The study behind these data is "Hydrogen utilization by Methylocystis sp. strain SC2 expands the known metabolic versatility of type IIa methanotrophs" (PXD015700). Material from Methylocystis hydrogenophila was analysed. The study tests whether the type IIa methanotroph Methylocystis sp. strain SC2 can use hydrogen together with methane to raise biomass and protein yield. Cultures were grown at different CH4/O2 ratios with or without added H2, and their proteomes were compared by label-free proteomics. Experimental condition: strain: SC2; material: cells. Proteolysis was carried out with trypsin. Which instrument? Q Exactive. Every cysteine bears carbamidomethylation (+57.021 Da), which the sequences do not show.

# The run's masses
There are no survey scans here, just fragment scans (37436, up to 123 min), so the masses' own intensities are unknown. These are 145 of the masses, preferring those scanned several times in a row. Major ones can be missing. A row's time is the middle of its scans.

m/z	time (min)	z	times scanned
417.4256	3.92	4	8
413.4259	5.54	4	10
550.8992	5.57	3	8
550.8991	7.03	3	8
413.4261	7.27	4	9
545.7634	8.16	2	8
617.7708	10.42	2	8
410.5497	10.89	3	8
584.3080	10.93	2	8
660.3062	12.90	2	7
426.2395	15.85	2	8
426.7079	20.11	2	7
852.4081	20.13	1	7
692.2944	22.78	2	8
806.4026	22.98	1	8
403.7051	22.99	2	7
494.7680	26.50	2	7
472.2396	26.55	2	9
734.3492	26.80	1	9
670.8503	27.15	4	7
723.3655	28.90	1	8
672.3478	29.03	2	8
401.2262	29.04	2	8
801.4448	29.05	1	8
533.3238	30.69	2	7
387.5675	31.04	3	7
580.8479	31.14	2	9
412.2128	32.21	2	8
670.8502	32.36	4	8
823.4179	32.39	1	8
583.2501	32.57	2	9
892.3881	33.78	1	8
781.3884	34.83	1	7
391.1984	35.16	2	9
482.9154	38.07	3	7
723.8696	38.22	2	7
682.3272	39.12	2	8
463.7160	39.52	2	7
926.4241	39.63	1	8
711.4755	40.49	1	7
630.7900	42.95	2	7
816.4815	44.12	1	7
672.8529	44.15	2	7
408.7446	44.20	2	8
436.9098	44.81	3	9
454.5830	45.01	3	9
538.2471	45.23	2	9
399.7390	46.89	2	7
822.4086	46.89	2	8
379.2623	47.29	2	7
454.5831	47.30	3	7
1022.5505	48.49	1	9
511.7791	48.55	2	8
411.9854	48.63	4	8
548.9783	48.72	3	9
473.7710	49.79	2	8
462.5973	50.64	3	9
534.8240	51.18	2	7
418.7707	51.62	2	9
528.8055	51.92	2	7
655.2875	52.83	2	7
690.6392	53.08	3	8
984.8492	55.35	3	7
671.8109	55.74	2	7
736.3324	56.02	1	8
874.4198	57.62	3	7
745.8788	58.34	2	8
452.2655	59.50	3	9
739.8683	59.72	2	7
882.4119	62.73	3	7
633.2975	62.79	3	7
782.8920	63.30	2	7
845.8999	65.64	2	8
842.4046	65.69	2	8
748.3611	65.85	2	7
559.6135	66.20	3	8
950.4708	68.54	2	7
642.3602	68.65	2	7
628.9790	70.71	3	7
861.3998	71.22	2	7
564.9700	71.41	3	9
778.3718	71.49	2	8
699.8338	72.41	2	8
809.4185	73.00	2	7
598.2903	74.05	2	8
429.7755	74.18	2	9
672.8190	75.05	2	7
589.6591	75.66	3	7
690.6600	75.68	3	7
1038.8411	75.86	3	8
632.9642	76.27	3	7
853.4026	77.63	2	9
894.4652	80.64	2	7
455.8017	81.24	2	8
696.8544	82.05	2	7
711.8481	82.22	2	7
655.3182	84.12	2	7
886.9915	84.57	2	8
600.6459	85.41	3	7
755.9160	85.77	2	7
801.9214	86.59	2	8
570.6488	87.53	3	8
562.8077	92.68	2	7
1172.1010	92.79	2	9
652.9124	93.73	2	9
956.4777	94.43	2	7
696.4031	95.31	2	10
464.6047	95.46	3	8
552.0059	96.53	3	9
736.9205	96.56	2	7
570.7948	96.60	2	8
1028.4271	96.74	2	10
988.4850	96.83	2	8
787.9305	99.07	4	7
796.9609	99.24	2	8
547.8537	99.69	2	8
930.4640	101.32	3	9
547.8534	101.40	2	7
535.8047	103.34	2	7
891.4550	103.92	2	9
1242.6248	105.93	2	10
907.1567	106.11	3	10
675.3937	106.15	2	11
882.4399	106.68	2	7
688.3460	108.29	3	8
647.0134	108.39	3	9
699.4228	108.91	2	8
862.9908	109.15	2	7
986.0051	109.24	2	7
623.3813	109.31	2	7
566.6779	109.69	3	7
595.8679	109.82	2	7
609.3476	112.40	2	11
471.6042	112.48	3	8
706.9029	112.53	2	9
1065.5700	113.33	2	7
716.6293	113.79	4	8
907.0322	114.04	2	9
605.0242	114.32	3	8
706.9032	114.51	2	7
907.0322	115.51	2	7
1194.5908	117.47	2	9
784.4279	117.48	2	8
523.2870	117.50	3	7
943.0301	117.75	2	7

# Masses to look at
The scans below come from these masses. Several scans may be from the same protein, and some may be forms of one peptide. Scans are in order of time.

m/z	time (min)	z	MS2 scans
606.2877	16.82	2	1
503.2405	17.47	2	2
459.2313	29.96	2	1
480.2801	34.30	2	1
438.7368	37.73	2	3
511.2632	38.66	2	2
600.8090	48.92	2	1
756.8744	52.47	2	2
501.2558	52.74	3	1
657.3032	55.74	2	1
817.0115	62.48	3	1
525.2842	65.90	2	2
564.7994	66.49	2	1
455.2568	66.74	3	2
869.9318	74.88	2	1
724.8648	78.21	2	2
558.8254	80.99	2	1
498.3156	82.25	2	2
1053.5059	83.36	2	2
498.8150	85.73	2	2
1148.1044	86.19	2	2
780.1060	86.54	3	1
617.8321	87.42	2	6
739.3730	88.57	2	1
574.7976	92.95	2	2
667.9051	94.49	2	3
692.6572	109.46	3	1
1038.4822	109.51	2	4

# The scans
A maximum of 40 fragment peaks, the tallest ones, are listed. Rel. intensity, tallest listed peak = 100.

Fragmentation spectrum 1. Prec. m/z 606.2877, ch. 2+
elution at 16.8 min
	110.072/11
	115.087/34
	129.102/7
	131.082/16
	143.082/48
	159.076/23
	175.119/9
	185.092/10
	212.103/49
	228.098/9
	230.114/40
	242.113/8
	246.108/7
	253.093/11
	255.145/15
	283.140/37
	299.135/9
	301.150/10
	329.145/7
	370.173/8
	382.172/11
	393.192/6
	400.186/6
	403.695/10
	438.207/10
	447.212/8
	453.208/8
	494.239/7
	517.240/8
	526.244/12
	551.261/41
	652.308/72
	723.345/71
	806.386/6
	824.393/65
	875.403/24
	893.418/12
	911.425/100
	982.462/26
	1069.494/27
Peak assignments:
  175.119 y(1) +R
  393.192 y(3) +MS
  494.239 y(4) +T
  551.261 y(5) +G
  652.308 y(6) +T
  723.345 y(7) +A
  824.393 y(8) +T
  911.425 y(9) +S
  982.462 y(10) +A
  1069.494 y(11) +S
  143.082 b(2) +AA
  230.114 b(3) +S
  301.150 b(4) +A
  806.386 y(8)-H2O
  403.695 y(8)-H2O++
  893.418 y(9)-H2O
  447.212 y(9)-H2O++
  526.244 y(11)-H2O++
  212.103 b(3)-H2O
  283.140 b(4)-H2O
  370.173 b(5)-H2O
  115.087 a(2)
  131.082 internal-AS-CO
  159.076 internal-AS
  228.098 internal-SAS-H2O
  246.108 internal-SAS
Likeliest peptide: AASASTATGTMSR - 99%

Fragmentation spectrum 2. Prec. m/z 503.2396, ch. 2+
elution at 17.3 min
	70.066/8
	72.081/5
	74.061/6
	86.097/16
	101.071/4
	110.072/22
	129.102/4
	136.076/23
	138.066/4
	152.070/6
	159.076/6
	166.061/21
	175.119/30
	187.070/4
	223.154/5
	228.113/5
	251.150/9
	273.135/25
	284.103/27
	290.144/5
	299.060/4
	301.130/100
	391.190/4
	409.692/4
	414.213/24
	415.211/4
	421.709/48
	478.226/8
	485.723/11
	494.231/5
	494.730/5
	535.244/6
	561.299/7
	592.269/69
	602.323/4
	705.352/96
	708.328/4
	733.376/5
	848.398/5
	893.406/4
Peak assignments:
  175.119 y(1) +R
  290.144 y(2) +D
  535.244 y(5) +ASS
  592.269 y(6) +G
  705.352 y(7) +L
  421.709 y(8)++ +H
  301.130 b(2) +YH
  414.213 b(3) +L
  273.135 a(2)
  494.231 precursor-H2O++
  494.730 precursor-NH3++
  159.076 internal-AS
  223.154 internal-HL-CO
  251.150 internal-HL
  86.097 immonium L/I
  110.072 immonium H
  136.076 immonium Y
Likeliest peptide: YHLGASSDR - 99%

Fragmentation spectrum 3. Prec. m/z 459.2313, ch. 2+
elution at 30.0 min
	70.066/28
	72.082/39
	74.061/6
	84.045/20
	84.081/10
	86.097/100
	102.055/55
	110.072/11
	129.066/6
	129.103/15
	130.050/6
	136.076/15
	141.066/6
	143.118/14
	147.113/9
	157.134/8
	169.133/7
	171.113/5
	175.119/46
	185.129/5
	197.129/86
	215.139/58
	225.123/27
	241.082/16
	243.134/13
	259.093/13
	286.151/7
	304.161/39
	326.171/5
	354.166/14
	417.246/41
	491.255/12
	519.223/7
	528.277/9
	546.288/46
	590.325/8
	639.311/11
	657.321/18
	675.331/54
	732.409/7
Peak assignments:
  175.119 y(1) +R
  304.161 y(2) +E
  417.246 y(3) +I
  546.288 y(4) +E
  675.331 y(5) +E
  243.134 b(2) +EL
  286.151 y(2)-H2O
  528.277 y(4)-H2O
  657.321 y(5)-H2O
  225.123 b(2)-H2O
  354.166 b(3)-H2O
  102.055 a(1)
  215.139 a(2)
  241.082 internal-EE-H2O
  259.093 internal-EE
  84.045 immonium E-H2O
  86.097 immonium L/I
Likeliest peptide: ELEEIER - 90%; alternatively ELEELER - 5%

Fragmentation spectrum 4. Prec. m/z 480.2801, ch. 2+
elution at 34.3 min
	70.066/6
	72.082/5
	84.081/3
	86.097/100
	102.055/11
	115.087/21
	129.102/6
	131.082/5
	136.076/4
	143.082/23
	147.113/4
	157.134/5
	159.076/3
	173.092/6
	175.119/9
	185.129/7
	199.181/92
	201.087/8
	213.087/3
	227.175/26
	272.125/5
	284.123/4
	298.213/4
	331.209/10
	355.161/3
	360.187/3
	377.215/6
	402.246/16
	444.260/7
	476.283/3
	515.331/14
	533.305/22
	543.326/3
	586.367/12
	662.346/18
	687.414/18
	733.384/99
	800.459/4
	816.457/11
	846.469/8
Peak assignments:
  175.119 y(1) +R
  377.215 y(3) +TT
  476.283 y(4) +V
  533.305 y(5) +G
  662.346 y(6) +E
  733.384 y(7) +A
  846.469 y(8) +I
  227.175 b(2) +LI
  298.213 b(3) +A
  360.187 y(3)-NH3
  199.181 a(2)
  157.134 internal-IA-CO
  173.092 internal-AE-CO
  185.129 internal-IA
  201.087 internal-AE
  72.082 immonium V
  86.097 immonium L/I
  102.055 immonium E
Likeliest peptide: LIAEGVTTR - 99%
Further peaks fit a co-eluting peptide: AAETALAGVR [z=2] - b(2) 143.082, b(3) 272.125, y(3) 331.209, y(4) 402.246, y(5) 515.331, y(6) 586.367, y(7) 687.414, y(8) 816.457

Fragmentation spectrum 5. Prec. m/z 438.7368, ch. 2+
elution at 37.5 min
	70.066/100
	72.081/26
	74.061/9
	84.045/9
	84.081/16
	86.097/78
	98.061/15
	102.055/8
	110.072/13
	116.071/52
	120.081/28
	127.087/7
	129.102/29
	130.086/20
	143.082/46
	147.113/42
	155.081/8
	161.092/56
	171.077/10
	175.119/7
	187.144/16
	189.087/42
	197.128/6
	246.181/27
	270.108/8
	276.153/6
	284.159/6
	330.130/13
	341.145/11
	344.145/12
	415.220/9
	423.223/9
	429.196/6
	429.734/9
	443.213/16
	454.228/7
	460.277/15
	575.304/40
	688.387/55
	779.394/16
Peak assignments:
  147.113 y(1) +K
  246.181 y(2) +V
  460.277 y(4) +DV
  575.304 y(5) +D
  688.387 y(6) +L
  189.087 b(2) +ST
  129.102 y(1)-H2O
  130.086 y(1)-NH3
  171.077 b(2)-H2O
  284.159 b(3)-H2O
  161.092 a(2)
  429.734 precursor-H2O++
  330.130 internal-DDV
  344.145 internal-LDD
  429.196 internal-DDVV
  443.213 internal-LDDV
  72.081 immonium V
  74.061 immonium T
  84.081 immonium K-NH3
  86.097 immonium L/I
Likeliest peptide: STLDDVVK - 99%

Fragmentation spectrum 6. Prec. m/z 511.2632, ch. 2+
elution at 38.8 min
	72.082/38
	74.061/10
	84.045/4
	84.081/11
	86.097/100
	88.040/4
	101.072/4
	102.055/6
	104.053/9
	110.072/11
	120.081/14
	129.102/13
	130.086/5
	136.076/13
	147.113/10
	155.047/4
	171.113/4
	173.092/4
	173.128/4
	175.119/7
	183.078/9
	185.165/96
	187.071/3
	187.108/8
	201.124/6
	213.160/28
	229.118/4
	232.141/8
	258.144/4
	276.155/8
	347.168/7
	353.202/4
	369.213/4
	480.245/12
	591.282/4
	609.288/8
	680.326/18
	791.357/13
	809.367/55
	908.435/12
Peak assignments:
  147.113 y(1) +K
  276.155 y(2) +E
  480.245 y(4) +GF
  609.288 y(5) +E
  680.326 y(6) +A
  809.367 y(7) +E
  908.435 y(8) +V
  213.160 b(2) +LV
  129.102 y(1)-H2O
  130.086 y(1)-NH3
  258.144 y(2)-H2O
  591.282 y(5)-H2O
  791.357 y(7)-H2O
  185.165 a(2)
  187.071 internal-EG
  201.124 internal-VE-CO
  229.118 internal-VE
  72.082 immonium V
  84.045 immonium E-H2O
  84.081 immonium K-NH3
  86.097 immonium L/I
  102.055 immonium E
  120.081 immonium F
Likeliest peptide: LVEAEGFEK - 99%

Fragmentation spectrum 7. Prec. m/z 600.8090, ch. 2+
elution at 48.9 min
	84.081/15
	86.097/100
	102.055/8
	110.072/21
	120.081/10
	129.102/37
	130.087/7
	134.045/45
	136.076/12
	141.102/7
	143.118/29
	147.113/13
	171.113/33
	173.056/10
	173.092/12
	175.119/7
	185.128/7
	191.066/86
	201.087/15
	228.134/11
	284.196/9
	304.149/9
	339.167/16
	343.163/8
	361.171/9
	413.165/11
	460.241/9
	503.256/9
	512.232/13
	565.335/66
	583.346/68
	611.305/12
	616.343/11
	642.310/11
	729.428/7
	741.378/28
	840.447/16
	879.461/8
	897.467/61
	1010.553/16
Peak assignments:
  134.045 y(1) +D
  191.066 y(2) +G
  304.149 y(3) +L
  361.171 y(4) +G
  460.241 y(5) +V
  642.310 b(6)
  741.378 b(7) +V
  840.447 b(8) +V
  897.467 b(9) +G
  1010.553 b(10) +L
  173.056 y(2)-H2O
  343.163 y(4)-H2O
  879.461 b(9)-H2O
  143.118 internal-GL-CO
  171.113 internal-GL
  173.092 internal-AE-CO
  201.087 internal-AE
  228.134 internal-GLG
  413.165 internal-PDAE
  512.232 internal-PDAEV
  611.305 internal-PDAEVV
  84.081 immonium K-NH3
  86.097 immonium L/I
  102.055 immonium E
Likeliest peptide: KTPDAEVVGLGD - 99%

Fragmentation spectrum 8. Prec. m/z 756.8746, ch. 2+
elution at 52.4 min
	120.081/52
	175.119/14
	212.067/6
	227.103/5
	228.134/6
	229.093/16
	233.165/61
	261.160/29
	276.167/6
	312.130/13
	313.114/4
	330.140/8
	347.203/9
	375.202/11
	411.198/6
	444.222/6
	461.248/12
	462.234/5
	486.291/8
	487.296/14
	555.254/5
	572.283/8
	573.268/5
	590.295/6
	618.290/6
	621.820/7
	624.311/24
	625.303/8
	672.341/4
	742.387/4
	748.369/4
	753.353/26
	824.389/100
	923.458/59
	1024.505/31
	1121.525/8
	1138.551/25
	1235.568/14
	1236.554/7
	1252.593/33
Peak assignments:
  175.119 y(1) +R
  276.167 y(2) +T
  347.203 y(3) +A
  461.248 y(4) +N
  624.311 y(5) +Y
  753.353 y(6) +E
  824.389 y(7) +A
  923.458 y(8) +V
  462.234 y(8)++
  1024.505 y(9) +T
  1138.551 y(10) +N
  1252.593 y(11) +N
  261.160 b(2) +FL
  375.202 b(3) +N
  590.295 b(5) +NT
  444.222 y(4)-NH3
  1121.525 y(10)-NH3
  1235.568 y(11)-NH3
  618.290 y(11)-NH3++
  572.283 b(5)-H2O
  573.268 b(5)-NH3
  672.341 b(6)-NH3
  742.387 b(7)-H2O
  233.165 a(2)
  748.369 precursor-NH3++
  228.134 internal-LN
  229.093 internal-NN
  312.130 internal-NNT-H2O
  330.140 internal-NNT
  120.081 immonium F
Likeliest peptide: FLNNTVAEYNATR - 99%

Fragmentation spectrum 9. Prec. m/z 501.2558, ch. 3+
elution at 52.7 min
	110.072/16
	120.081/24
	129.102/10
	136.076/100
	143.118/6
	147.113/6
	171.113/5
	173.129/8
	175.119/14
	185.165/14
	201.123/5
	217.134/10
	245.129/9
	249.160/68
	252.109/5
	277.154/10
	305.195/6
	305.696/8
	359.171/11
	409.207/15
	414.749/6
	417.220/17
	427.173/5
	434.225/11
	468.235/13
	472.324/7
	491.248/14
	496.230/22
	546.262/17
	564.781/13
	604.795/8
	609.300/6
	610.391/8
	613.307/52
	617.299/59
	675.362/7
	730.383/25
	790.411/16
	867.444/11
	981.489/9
Peak assignments:
  175.119 y(1) +R
  417.220 y(4) +GQG
  546.262 y(5) +E
  617.299 y(6) +A
  730.383 y(7) +I
  867.444 y(8) +H
  434.225 y(8)++
  981.489 y(9) +N
  491.248 y(9)++
  564.781 y(10)++ +F
  613.307 y(11)++ +P
  409.207 y(11)+++
  277.154 b(2) +YL
  604.795 y(11)-NH3++
  249.160 a(2)
  217.134 internal-PF-CO
  245.129 internal-PF
  252.109 internal-NH
  359.171 internal-PFN
  496.230 internal-PFNH
  110.072 immonium H
  120.081 immonium F
  136.076 immonium Y
Likeliest peptide: YLPFNHIAEGQGR - 99%

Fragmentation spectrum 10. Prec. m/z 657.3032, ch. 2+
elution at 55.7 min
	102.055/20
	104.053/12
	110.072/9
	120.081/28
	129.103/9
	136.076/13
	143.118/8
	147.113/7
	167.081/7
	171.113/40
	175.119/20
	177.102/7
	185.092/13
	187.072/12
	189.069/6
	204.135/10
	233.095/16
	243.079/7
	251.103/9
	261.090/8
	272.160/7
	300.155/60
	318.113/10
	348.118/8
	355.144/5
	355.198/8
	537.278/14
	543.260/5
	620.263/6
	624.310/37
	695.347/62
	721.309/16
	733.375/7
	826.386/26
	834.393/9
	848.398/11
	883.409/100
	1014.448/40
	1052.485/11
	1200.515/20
Peak assignments:
  175.119 y(1) +R
  537.278 y(4) +SFQ
  624.310 y(5) +S
  695.347 y(6) +A
  826.386 y(7) +M
  883.409 y(8) +G
  1014.448 y(9) +M
  1200.515 y(11) +GE
  171.113 b(2) +LG
  300.155 b(3) +E
  143.118 a(2)
  272.160 a(3)
  187.072 internal-GE
  189.069 internal-MG
  233.095 internal-EM-CO
  243.079 internal-EM-H2O
  261.090 internal-EM
  318.113 internal-GEM
  102.055 immonium E
  104.053 immonium M
  120.081 immonium F
Likeliest peptide: LGEMGMASSFQR - 99%

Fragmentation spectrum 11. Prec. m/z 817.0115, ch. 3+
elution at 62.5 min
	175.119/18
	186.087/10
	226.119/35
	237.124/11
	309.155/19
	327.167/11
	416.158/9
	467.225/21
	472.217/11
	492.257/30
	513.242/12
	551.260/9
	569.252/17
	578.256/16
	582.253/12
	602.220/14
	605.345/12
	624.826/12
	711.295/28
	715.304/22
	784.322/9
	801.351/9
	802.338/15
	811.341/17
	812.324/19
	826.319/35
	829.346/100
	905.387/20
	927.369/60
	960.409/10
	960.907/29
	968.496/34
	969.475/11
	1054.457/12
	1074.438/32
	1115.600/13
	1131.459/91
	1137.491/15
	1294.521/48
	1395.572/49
Peak assignments:
  175.119 y(1) +R
  467.225 y(3) +YE
  582.253 y(4) +D
  711.295 y(5) +E
  826.319 y(6) +D
  927.369 y(7) +T
  1074.438 y(8) +F
  1131.459 y(9) +G
  1294.521 y(10) +Y
  1395.572 y(11) +T
  416.158 b(3) +YDH
  602.220 b(5) +GE
  715.304 b(6) +L
  829.346 b(7) +N
  1054.457 b(9) +PQ
  578.256 b(10)++ +T
  802.338 y(13)-NH3++
  812.324 b(7)-NH3
  1137.491 b(10)-H2O
  569.252 b(10)-H2O++
  801.351 a(7)
  811.341 precursor-NH3+++
  226.119 internal-PQ
  309.155 internal-PQT-H2O
  327.167 internal-PQT
Likeliest peptide: YDHGELNPQTYGFTDEDYER - 99%
Further peaks fit a co-eluting peptide: GQNNVQGSCDMGSFPHELPGYR [z=3] - b(2) 186.087, y(4) 492.257, b(5) 513.242, y(5) 605.345, y(8) 968.496

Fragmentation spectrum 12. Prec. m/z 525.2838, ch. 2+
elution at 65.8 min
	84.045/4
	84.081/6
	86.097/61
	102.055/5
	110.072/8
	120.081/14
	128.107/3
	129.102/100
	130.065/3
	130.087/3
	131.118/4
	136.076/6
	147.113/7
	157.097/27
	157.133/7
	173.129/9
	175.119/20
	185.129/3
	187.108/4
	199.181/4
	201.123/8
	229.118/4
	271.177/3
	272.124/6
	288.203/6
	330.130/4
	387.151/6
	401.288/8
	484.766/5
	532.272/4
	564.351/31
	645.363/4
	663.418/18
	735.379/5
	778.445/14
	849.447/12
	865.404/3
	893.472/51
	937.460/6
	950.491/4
Peak assignments:
  175.119 y(1) +R
  288.203 y(2) +L
  401.288 y(3) +L
  564.351 y(4) +Y
  663.418 y(5) +V
  778.445 y(6) +D
  893.472 y(7) +D
  157.097 b(2) +GV
  272.124 b(3) +D
  387.151 b(4) +D
  271.177 y(2)-NH3
  129.102 a(2)
  330.130 internal-VDD
  86.097 immonium L/I
  136.076 immonium Y
Likeliest peptide: GVDDVYLLR - 99%

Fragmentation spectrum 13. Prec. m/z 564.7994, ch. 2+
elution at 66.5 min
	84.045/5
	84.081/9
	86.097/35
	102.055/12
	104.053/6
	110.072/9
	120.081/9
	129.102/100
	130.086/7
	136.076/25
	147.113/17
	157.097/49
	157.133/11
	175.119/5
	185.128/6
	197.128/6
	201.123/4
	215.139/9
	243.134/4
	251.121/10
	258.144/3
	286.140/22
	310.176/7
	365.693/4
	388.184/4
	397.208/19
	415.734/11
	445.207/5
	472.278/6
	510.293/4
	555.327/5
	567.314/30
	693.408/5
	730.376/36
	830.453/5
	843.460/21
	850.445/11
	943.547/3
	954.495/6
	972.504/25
Peak assignments:
  147.113 y(1) +K
  310.176 y(2) +Y
  397.208 y(3) +S
  510.293 y(4) +L
  567.314 y(5) +G
  730.376 y(6) +Y
  365.693 y(6)++
  843.460 y(7) +L
  972.504 y(8) +E
  157.097 b(2) +GV
  286.140 b(3) +E
  130.086 y(1)-NH3
  954.495 y(8)-H2O
  129.102 a(2)
  258.144 a(3)
  201.123 internal-LS
  215.139 internal-EL-CO
  243.134 internal-EL
  84.045 immonium E-H2O
  84.081 immonium K-NH3
  86.097 immonium L/I
  102.055 immonium E
  136.076 immonium Y
Likeliest peptide: GVELYGLSYK - 65%; alternatively GVEIYGLSYK - 35%

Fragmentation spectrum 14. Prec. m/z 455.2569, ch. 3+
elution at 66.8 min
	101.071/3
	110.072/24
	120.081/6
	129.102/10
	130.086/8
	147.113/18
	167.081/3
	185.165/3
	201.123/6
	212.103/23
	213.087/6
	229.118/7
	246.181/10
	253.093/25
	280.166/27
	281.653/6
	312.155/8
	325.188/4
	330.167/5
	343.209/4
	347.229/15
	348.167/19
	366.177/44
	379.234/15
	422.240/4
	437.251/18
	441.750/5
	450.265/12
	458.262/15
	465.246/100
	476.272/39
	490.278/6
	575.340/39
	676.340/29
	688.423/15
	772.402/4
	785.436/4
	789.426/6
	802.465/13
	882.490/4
Peak assignments:
  147.113 y(1) +K
  246.181 y(2) +V
  347.229 y(3) +T
  476.272 y(4) +E
  575.340 y(5) +V
  688.423 y(6) +L
  802.465 y(7) +N
  450.265 y(8)++ +P
  253.093 b(2) +HD
  366.177 b(3) +L
  465.246 b(4) +V
  281.653 b(5)++ +P
  676.340 b(6) +N
  789.426 b(7) +L
  129.102 y(1)-H2O
  130.086 y(1)-NH3
  458.262 y(4)-H2O
  785.436 y(7)-NH3
  882.490 y(8)-NH3
  441.750 y(8)-NH3++
  348.167 b(3)-H2O
  772.402 b(7)-NH3
  437.251 a(4)
  201.123 internal-TV
  212.103 internal-PN
  229.118 internal-DL
  312.155 internal-VET-H2O
  325.188 internal-PNL
  330.167 internal-VET
  110.072 immonium H
Likeliest peptide: HDLVPNLVETVK - 99%

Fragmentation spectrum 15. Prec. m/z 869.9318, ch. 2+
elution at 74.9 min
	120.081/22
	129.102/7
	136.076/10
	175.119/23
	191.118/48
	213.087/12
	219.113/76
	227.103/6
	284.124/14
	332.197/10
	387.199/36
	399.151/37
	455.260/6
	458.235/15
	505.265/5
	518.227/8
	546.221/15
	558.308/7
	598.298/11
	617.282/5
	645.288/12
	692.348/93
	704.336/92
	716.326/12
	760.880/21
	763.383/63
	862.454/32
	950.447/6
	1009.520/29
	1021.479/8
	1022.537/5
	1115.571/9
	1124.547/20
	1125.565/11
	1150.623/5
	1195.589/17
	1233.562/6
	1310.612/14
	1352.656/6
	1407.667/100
Peak assignments: -
Likeliest peptide: not identified

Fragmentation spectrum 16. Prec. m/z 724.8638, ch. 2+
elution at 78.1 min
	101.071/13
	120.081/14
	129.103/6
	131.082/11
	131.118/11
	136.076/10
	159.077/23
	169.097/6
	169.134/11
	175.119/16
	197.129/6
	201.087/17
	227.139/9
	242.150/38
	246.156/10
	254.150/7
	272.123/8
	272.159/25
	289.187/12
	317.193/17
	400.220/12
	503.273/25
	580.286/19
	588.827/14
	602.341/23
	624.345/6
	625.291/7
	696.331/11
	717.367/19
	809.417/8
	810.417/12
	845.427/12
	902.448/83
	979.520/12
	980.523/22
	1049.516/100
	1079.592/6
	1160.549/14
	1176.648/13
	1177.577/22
Peak assignments:
  175.119 y(1) +R
  246.156 y(2) +A
  317.193 y(3) +A
  503.273 y(4) +W
  602.341 y(5) +V
  717.367 y(6) +D
  845.427 y(7) +Q
  902.448 y(8) +G
  1049.516 y(9) +F
  1177.577 y(10) +Q
  159.077 b(2) +SA
  272.159 b(3) +L
  400.220 b(4) +Q
  1160.549 y(10)-NH3
  580.286 y(10)-H2O++
  254.150 b(3)-H2O
  131.082 a(2)
  242.150 internal-LQ
  101.071 immonium Q
  120.081 immonium F
Likeliest peptide: SALQFGQDVWAAR - 99%

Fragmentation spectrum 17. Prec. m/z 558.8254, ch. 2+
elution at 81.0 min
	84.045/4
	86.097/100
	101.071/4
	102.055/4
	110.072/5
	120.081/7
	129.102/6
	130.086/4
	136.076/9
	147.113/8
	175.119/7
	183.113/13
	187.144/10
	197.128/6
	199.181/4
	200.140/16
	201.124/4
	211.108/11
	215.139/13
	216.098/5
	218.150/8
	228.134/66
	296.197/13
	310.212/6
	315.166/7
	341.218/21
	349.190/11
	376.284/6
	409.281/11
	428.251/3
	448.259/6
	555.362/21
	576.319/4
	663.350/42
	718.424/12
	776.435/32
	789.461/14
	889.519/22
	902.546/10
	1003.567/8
Peak assignments:
  147.113 y(1) +K
  218.150 y(2) +A
  349.190 y(3) +M
  448.259 y(4) +V
  576.319 y(5) +Q
  663.350 y(6) +S
  776.435 y(7) +L
  889.519 y(8) +L
  1003.567 y(9) +N
  228.134 b(2) +LN
  341.218 b(3) +L
  129.102 y(1)-H2O
  130.086 y(1)-NH3
  201.124 y(2)-NH3
  211.108 b(2)-NH3
  200.140 a(2)
  216.098 internal-SQ
  315.166 internal-SQV
  428.251 internal-NLLS
  84.045 immonium Q-NH3
  86.097 immonium L/I
  101.071 immonium Q
Likeliest peptide: LNLLSQVMAK - 99%

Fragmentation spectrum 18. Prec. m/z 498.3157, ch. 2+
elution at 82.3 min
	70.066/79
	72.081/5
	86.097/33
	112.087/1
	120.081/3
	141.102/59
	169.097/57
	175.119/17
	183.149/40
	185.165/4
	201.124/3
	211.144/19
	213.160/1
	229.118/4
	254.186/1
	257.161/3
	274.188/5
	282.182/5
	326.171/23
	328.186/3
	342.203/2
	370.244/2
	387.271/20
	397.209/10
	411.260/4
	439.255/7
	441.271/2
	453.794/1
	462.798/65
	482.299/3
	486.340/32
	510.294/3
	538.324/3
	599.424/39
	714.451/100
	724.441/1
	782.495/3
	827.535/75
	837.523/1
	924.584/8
Peak assignments:
  175.119 y(1) +R
  274.188 y(2) +V
  387.271 y(3) +L
  486.340 y(4) +V
  599.424 y(5) +L
  714.451 y(6) +D
  827.535 y(7) +L
  924.584 y(8) +P
  462.798 y(8)++
  169.097 b(2) +AP
  282.182 b(3) +L
  397.209 b(4) +D
  510.294 b(5) +L
  257.161 y(2)-NH3
  370.244 y(3)-NH3
  453.794 y(8)-H2O++
  141.102 a(2)
  254.186 a(3)
  482.299 a(5)
  183.149 internal-PL-CO
  185.165 internal-LV-CO
  201.124 internal-LD-CO
  211.144 internal-PL
  213.160 internal-LV
  229.118 internal-LD
  326.171 internal-PLD
  328.186 internal-DLV
  342.203 internal-LDL
  439.255 internal-PLDL
  441.271 internal-LDLV
  538.324 internal-PLDLV
  70.066 immonium P
  72.081 immonium V
  86.097 immonium L/I
  112.087 immonium R-NH3
Likeliest peptide: APLDLVLVR - 99%

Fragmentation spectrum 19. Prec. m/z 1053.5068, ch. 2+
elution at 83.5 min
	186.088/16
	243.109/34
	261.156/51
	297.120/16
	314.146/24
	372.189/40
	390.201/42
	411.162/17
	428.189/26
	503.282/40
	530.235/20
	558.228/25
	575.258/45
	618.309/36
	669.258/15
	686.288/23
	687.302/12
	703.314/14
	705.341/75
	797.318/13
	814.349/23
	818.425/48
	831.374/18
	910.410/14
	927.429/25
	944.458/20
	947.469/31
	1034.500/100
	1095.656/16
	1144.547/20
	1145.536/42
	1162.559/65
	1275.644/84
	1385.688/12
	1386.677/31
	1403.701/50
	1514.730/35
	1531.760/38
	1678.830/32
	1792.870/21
Peak assignments:
  261.156 y(2) +NK
  390.201 y(3) +E
  503.282 y(4) +I
  618.309 y(5) +D
  705.341 y(6) +S
  818.425 y(7) +L
  947.469 y(8) +E
  1034.500 y(9) +S
  1162.559 y(10) +Q
  1275.644 y(11) +L
  1403.701 y(12) +Q
  1531.760 y(13) +Q
  1678.830 y(14) +F
  1792.870 y(15) +N
  186.088 b(2) +AN
  314.146 b(3) +Q
  428.189 b(4) +N
  575.258 b(5) +F
  703.314 b(6) +Q
  831.374 b(7) +Q
  944.458 b(8) +L
  372.189 y(3)-H2O
  1144.547 y(10)-H2O
  1145.536 y(10)-NH3
  1385.688 y(12)-H2O
  1386.677 y(12)-NH3
  1514.730 y(13)-NH3
  297.120 b(3)-NH3
  411.162 b(4)-NH3
  558.228 b(5)-NH3
  686.288 b(6)-NH3
  814.349 b(7)-NH3
  927.429 b(8)-NH3
  243.109 internal-NQ
Likeliest peptide: ANQNFQQLQSELSDIENK - 99%

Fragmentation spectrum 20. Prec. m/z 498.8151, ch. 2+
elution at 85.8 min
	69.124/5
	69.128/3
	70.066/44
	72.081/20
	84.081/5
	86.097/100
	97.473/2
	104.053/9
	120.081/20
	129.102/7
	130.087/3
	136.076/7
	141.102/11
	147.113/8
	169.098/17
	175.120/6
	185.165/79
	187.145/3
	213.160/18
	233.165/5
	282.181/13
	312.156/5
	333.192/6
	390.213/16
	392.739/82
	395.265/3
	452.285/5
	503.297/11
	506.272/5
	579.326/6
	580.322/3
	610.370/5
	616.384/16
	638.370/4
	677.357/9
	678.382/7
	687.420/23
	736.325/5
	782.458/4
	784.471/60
Peak assignments:
  147.113 y(1) +K
  333.192 y(2) +W
  390.213 y(3) +G
  503.297 y(4) +L
  616.384 y(5) +L
  687.420 y(6) +A
  784.471 y(7) +P
  392.739 y(7)++
  213.160 b(2) +IV
  129.102 y(1)-H2O
  130.087 y(1)-NH3
  185.165 a(2)
  141.102 internal-PA-CO
  169.098 internal-PA
  282.181 internal-PAL
  395.265 internal-PALL
  452.285 internal-PALLG
  638.370 internal-PALLGW
  70.066 immonium P
  72.081 immonium V
  84.081 immonium K-NH3
  86.097 immonium L/I
Likeliest peptide: IVPALLGWK - 99%

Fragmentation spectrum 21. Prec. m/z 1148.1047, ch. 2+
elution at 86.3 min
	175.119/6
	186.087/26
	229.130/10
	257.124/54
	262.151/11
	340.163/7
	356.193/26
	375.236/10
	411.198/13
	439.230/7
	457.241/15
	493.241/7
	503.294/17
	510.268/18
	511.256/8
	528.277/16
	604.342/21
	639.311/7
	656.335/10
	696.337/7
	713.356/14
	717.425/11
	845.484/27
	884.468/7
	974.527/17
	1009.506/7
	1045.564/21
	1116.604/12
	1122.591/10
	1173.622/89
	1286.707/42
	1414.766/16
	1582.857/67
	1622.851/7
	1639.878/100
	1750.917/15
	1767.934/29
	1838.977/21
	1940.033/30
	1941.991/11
Peak assignments:
  175.119 y(1) +R
  262.151 y(2) +S
  375.236 y(3) +L
  503.294 y(5) +GA
  604.342 y(6) +T
  717.425 y(7) +L
  845.484 y(9) +GA
  974.527 y(10) +E
  1045.564 y(11) +A
  1116.604 y(12) +A
  1173.622 y(13) +G
  1286.707 y(14) +I
  1414.766 y(15) +Q
  1582.857 y(17) +PA
  1639.878 y(18) +G
  1767.934 y(19) +Q
  884.468 y(19)++
  1838.977 y(20) +A
  1940.033 y(21) +T
  186.087 b(2) +NA
  257.124 b(3) +A
  356.193 b(4) +V
  457.241 b(5) +T
  528.277 b(6) +A
  656.335 b(7) +Q
  713.356 b(8) +G
  1009.506 b(11) +PAQ
  1122.591 b(12) +I
  1622.851 y(18)-NH3
  1750.917 y(19)-NH3
  439.230 b(5)-H2O
  510.268 b(6)-H2O
  511.256 b(6)-NH3
  639.311 b(7)-NH3
  696.337 b(8)-NH3
  229.130 a(3)
Likeliest peptide: NAAVTAQGPAQIGAAEGALTGALSR - 99%

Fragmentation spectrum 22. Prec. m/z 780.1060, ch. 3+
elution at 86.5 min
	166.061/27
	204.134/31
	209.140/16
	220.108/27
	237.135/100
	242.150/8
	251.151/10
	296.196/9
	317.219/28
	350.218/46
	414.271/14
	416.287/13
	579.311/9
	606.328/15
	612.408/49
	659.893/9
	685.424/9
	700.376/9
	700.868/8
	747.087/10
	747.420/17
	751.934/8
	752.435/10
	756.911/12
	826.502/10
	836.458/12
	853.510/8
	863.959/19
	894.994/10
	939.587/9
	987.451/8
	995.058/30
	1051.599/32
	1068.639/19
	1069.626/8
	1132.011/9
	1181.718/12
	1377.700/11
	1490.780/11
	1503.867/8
Peak assignments:
  204.134 y(2) +GK
  317.219 y(3) +L
  416.287 y(4) +V
  612.408 y(6) +PV
  826.502 y(8) +VD
  939.587 y(9) +I
  1068.639 y(10) +E
  1181.718 y(11) +L
  659.893 y(12)++ +H
  751.934 y(14)++ +PS
  894.994 y(17)++ +TAN
  995.058 y(19)++ +SL
  1051.599 y(20)++ +L
  747.087 y(21)+++ +H
  237.135 b(2) +VH
  350.218 b(3) +L
  836.458 b(8)
  579.311 b(11)++ +PSH
  700.376 b(13)++ +LE
  756.911 b(14)++ +I
  863.959 b(16)++ +VD
  209.140 a(2)
  251.151 internal-HL
  296.196 internal-PVV
  747.420 y(21)+++ isotope
  752.435 y(14)++ isotope
Likeliest peptide: VHLSLTANPSHLEIVDPVVLGK - 99%

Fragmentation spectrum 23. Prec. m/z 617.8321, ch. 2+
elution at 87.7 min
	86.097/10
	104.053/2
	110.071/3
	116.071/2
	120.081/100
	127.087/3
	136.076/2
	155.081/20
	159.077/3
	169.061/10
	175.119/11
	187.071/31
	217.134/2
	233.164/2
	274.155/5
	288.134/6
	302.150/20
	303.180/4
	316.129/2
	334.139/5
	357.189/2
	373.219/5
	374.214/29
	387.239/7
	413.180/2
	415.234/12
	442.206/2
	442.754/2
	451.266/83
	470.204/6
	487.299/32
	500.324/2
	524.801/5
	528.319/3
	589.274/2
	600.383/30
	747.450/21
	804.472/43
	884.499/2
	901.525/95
Peak assignments:
  175.119 y(1) +R
  303.180 y(2) +Q
  374.214 y(3) +A
  487.299 y(4) +I
  600.383 y(5) +L
  747.450 y(6) +F
  804.472 y(7) +G
  901.525 y(8) +P
  451.266 y(8)++
  524.801 y(9)++ +F
  187.071 b(2) +EG
  334.139 b(3) +F
  357.189 y(3)-NH3
  884.499 y(8)-NH3
  442.754 y(8)-NH3++
  169.061 b(2)-H2O
  316.129 b(3)-H2O
  413.180 b(4)-H2O
  470.204 b(5)-H2O
  159.077 a(2)
  127.087 internal-PG-CO
  155.081 internal-PG
  302.150 internal-GFP
  415.234 internal-PGFL
  528.319 internal-PGFLI
  86.097 immonium L/I
  120.081 immonium F
Likeliest peptide: EGFPGFLIAQR - 99%

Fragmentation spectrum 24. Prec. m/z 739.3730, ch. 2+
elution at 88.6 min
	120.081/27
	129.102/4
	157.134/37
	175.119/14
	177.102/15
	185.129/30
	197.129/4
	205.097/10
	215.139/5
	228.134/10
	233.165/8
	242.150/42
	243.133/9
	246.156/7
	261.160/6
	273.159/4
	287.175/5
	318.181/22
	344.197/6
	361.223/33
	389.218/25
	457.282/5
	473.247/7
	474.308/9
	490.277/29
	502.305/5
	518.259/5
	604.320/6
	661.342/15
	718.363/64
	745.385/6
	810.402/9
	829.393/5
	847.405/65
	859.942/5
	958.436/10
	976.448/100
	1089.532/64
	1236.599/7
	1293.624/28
Peak assignments:
  175.119 y(1) +R
  246.156 y(2) +A
  490.277 y(4) +PF
  604.320 y(5) +N
  661.342 y(6) +G
  718.363 y(7) +G
  847.405 y(8) +E
  976.448 y(9) +E
  1089.532 y(10) +L
  1236.599 y(11) +F
  1293.624 y(12) +G
  185.129 b(2) +AL
  242.150 b(3) +G
  389.218 b(4) +F
  502.305 b(5) +L
  473.247 y(4)-NH3
  829.393 y(8)-H2O
  958.436 y(9)-H2O
  157.134 a(2)
  361.223 a(4)
  474.308 a(5)
  177.102 internal-GF-CO
  205.097 internal-GF
  215.139 internal-LE-CO
  233.165 internal-FL-CO
  243.133 internal-LE
  261.160 internal-FL
  318.181 internal-LGF
  120.081 immonium F
Likeliest peptide: ALGFLEEGGNPFAR - 99%

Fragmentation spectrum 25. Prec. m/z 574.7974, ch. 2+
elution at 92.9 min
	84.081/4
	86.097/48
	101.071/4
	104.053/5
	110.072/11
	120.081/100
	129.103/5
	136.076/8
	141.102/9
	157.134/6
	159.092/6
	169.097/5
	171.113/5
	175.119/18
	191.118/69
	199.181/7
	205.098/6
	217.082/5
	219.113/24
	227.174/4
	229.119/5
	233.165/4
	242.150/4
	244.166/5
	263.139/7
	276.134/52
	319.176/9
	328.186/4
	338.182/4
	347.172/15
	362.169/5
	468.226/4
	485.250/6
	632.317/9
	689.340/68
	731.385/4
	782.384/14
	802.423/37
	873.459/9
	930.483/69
Peak assignments:
  175.119 y(1) +R
  338.182 y(2) +Y
  485.250 y(3) +F
  632.317 y(4) +F
  689.340 y(5) +G
  802.423 y(6) +I
  873.459 y(7) +A
  930.483 y(8) +G
  219.113 b(2) +AF
  276.134 b(3) +G
  347.172 b(4) +A
  468.226 y(3)-NH3
  191.118 a(2)
  319.176 a(4)
  171.113 internal-IG
  205.098 internal-FG
  242.150 internal-GAI
  86.097 immonium L/I
  120.081 immonium F
  136.076 immonium Y
Likeliest peptide: AFGAIGFFYR - 99%

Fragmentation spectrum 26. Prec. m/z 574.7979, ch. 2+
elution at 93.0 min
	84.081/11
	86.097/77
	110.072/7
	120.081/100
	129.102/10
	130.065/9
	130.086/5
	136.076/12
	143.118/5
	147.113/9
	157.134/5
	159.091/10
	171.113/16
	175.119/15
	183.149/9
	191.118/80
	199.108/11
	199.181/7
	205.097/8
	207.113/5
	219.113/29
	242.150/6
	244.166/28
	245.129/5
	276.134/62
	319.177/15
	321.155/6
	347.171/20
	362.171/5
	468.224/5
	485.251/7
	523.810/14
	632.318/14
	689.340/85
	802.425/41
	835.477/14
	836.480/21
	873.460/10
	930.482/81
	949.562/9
Same precursor as scan 25 and at about the same time. Recurring here: scan 25's b(4), y(1), y(3), y(4), y(5), y(6), y(7) and y(8).
Peak assignments:
  175.119 y(1) +R
  485.251 y(3) +FY
  632.318 y(4) +F
  689.340 y(5) +G
  802.425 y(6) +I
  873.460 y(7) +A
  930.482 y(8) +G
  219.113 b(2) +AF
  276.134 b(3) +G
  347.171 b(4) +A
  321.155 y(2)-NH3
  468.224 y(3)-NH3
  191.118 a(2)
  319.177 a(4)
  143.118 internal-IG-CO
  171.113 internal-IG
  205.097 internal-FG
  242.150 internal-GAI
  86.097 immonium L/I
  120.081 immonium F
  136.076 immonium Y
Likeliest peptide: AFGAIGFFYR - 99%

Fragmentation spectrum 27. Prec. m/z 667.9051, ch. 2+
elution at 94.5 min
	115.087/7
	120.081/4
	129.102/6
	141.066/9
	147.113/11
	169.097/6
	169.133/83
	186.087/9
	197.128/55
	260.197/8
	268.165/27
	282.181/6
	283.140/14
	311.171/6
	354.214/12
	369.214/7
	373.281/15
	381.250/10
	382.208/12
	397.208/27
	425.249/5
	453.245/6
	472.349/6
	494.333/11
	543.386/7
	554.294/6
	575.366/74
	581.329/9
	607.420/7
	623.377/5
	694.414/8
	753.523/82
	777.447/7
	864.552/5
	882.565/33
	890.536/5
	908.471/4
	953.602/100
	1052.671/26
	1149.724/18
Peak assignments:
  147.113 y(1) +K
  260.197 y(2) +L
  373.281 y(3) +L
  472.349 y(4) +V
  543.386 y(5) +A
  753.523 y(7) +PI
  882.565 y(8) +E
  953.602 y(9) +A
  1052.671 y(10) +V
  1149.724 y(11) +P
  575.366 y(11)++
  186.087 b(3) +GGA
  283.140 b(4) +P
  382.208 b(5) +V
  453.245 b(6) +A
  129.102 y(1)-H2O
  864.552 y(8)-H2O
  354.214 a(5)
  425.249 a(6)
  169.097 internal-AP
  169.133 internal-PV-CO
  197.128 internal-PV
  268.165 internal-APV
  282.181 internal-PIA
  381.250 internal-PIAV
  397.208 internal-PVAE
  494.333 internal-PIAVL
  607.420 internal-PIAVLL
Likeliest peptide: GGAPVAEPIAVLLK - 99%

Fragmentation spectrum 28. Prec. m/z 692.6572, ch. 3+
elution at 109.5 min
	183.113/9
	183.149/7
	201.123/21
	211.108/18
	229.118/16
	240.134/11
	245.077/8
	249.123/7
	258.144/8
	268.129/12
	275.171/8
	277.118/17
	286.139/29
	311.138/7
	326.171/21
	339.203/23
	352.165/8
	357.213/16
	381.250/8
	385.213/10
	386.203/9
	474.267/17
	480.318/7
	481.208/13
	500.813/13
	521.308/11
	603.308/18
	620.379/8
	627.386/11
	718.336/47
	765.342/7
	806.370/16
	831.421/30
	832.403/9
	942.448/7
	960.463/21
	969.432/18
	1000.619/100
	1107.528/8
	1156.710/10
Peak assignments:
  275.171 y(2) +QK
  474.267 y(4) +AQ
  603.308 y(5) +E
  718.336 y(6) +D
  831.421 y(7) +L
  960.463 y(8) +E
  1107.528 y(9) +F
  352.165 b(3) +FGF
  481.208 b(4) +E
  806.370 b(7) +PLD
  969.432 b(8) +Y
  258.144 y(2)-NH3
  386.203 y(3)-NH3
  942.448 y(8)-H2O
  326.171 internal-PLD
  765.342 internal-PLDYFE
Likeliest peptide: FGFEPLDYFELDEAQQK - 99%

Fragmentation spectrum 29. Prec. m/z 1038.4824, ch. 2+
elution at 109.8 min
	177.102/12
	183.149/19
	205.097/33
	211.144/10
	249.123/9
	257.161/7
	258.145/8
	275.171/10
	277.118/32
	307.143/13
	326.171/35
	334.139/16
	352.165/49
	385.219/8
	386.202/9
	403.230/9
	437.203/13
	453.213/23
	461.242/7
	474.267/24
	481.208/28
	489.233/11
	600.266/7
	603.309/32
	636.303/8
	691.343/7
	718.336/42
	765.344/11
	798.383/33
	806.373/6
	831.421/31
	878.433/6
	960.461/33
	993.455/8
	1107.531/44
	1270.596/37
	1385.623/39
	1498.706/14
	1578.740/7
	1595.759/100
The same neutral mass as scan 28, at another charge and at about the same time. Shared peaks include that scan's b(7), y(2), y(4), y(5), y(6), y(7), y(8) and y(9).
Peak assignments:
  275.171 y(2) +QK
  403.230 y(3) +Q
  474.267 y(4) +A
  603.309 y(5) +E
  718.336 y(6) +D
  831.421 y(7) +L
  960.461 y(8) +E
  1107.531 y(9) +F
  1270.596 y(10) +Y
  1385.623 y(11) +D
  1498.706 y(12) +L
  1595.759 y(13) +P
  798.383 y(13)++
  205.097 b(2) +FG
  352.165 b(3) +F
  481.208 b(4) +E
  691.343 b(6) +PL
  806.373 b(7) +D
  257.161 y(2)-H2O
  258.145 y(2)-NH3
  385.219 y(3)-H2O
  386.202 y(3)-NH3
  1578.740 y(13)-NH3
  177.102 a(2)
  453.213 a(4)
  183.149 internal-PL-CO
  211.144 internal-PL
  249.123 internal-FE-CO
  277.118 internal-FE
  326.171 internal-PLD
  334.139 internal-GFE
  489.233 internal-PLDY
  636.303 internal-PLDYF
  765.344 internal-PLDYFE
Likeliest peptide: FGFEPLDYFELDEAQQK - 99%

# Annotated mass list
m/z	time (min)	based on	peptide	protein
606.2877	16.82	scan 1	AASASTATGTMSR	2-oxoglutarate dehydrogenase E1 component (A0ABX6EH51)
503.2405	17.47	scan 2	YHLGASSDR	2-oxoglutarate dehydrogenase E1 component (A0ABX6EH51)
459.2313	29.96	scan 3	ELEEIER	Phosphoribosyltransferase (A0ABX6EFL1)
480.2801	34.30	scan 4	LIAEGVTTR	2-oxoglutarate dehydrogenase E1 component (A0ABX6EH51)
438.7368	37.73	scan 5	STLDDVVK	LemA family protein (A0A3G8M7K7)
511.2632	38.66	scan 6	LVEAEGFEK	2-oxoglutarate dehydrogenase E1 component (A0ABX6EH51)
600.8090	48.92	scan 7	KTPDAEVVGLGD	Uncharacterized protein (A0ABX6ENI5)
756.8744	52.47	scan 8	FLNNTVAEYNATR	LemA family protein (A0A3G8M7K7)
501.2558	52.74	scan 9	YLPFNHIAEGQGR	2-oxoglutarate dehydrogenase E1 component (A0ABX6EH51)
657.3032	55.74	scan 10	LGEMGMASSFQR	2-oxoglutarate dehydrogenase E1 component (A0ABX6EH51)
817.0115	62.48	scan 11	YDHGELNPQTYGFTDEDYER	2-oxoglutarate dehydrogenase E1 component (A0ABX6EH51)
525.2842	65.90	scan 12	GVDDVYLLR	2-oxoglutarate dehydrogenase E1 component (A0ABX6EH51)
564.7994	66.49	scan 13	GVELYGLSYK (I or L uncertain)	DsbE family thiol:disulfide interchange protein (A0ABX6EJ93)
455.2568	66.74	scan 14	HDLVPNLVETVK	LemA family protein (A0A3G8M7K7)
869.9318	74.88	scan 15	unknown	-
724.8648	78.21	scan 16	SALQFGQDVWAAR	Uncharacterized protein (A0ABX6ENI5)
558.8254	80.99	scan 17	LNLLSQVMAK	2-oxoglutarate dehydrogenase E1 component (A0ABX6EH51)
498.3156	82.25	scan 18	APLDLVLVR	Phosphoribosyltransferase (A0ABX6EFL1)
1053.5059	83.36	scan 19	ANQNFQQLQSELSDIENK	LemA family protein (A0A3G8M7K7)
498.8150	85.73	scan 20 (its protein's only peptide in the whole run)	IVPALLGWK	uppP (rests on one peptide)
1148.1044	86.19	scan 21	NAAVTAQGPAQIGAAEGALTGALSR	LemA family protein (A0A3G8M7K7)
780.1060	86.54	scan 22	VHLSLTANPSHLEIVDPVVLGK	2-oxoglutarate dehydrogenase E1 component (A0ABX6EH51)
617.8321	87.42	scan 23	EGFPGFLIAQR	LemA family protein (A0A3G8M7K7)
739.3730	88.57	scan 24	ALGFLEEGGNPFAR	DsbE family thiol:disulfide interchange protein (A0ABX6EJ93)
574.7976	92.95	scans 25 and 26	AFGAIGFFYR	Phosphoribosyltransferase (A0ABX6EFL1)
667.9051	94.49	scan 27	GGAPVAEPIAVLLK	Phosphoribosyltransferase (A0ABX6EFL1)
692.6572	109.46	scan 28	FGFEPLDYFELDEAQQK	LemA family protein (A0A3G8M7K7)
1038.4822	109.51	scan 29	FGFEPLDYFELDEAQQK	LemA family protein (A0A3G8M7K7)

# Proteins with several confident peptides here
- Scans 1, 2, 4, 6, 9, 10, 11, 12, 17 and 22: 10 peptides of 2-oxoglutarate dehydrogenase E1 component (F7D13_08680, A0ABX6EH51, Methylocystis rosea). These scans cover residues 157-176, 247-255, 304-313, 340-348, 355-376, 535-543, 689-701, 841-852, 896-904 and 968-980 of its 995 residues.
- Scans 3, 18, 25, 26 and 27: 4 peptides of Phosphoribosyltransferase (F7D13_04720, A0ABX6EFL1, Methylocystis rosea). These scans cover residues 33-55, 102-108 and 185-194 of its 223 residues.
- Scans 5, 8, 14, 19, 21, 23, 28 and 29: 7 peptides of LemA family protein (EHO51_13985, A0A3G8M7K7, Methylocystis rosea). These scans cover residues 46-57, 65-72, 75-99, 112-129 and 136-176 of its 186 residues.
- Scans 7 and 16: 2 peptides of Uncharacterized protein (F7D13_16020, A0ABX6ENI5, Methylocystis rosea). These scans cover residues 33-45 and 79-90 of its 90 residues.
- Scans 13 and 24: 2 peptides of DsbE family thiol:disulfide interchange protein (F7D13_08555, A0ABX6EJ93, Methylocystis rosea). These scans cover residues 107-116 and 122-135 of its 198 residues.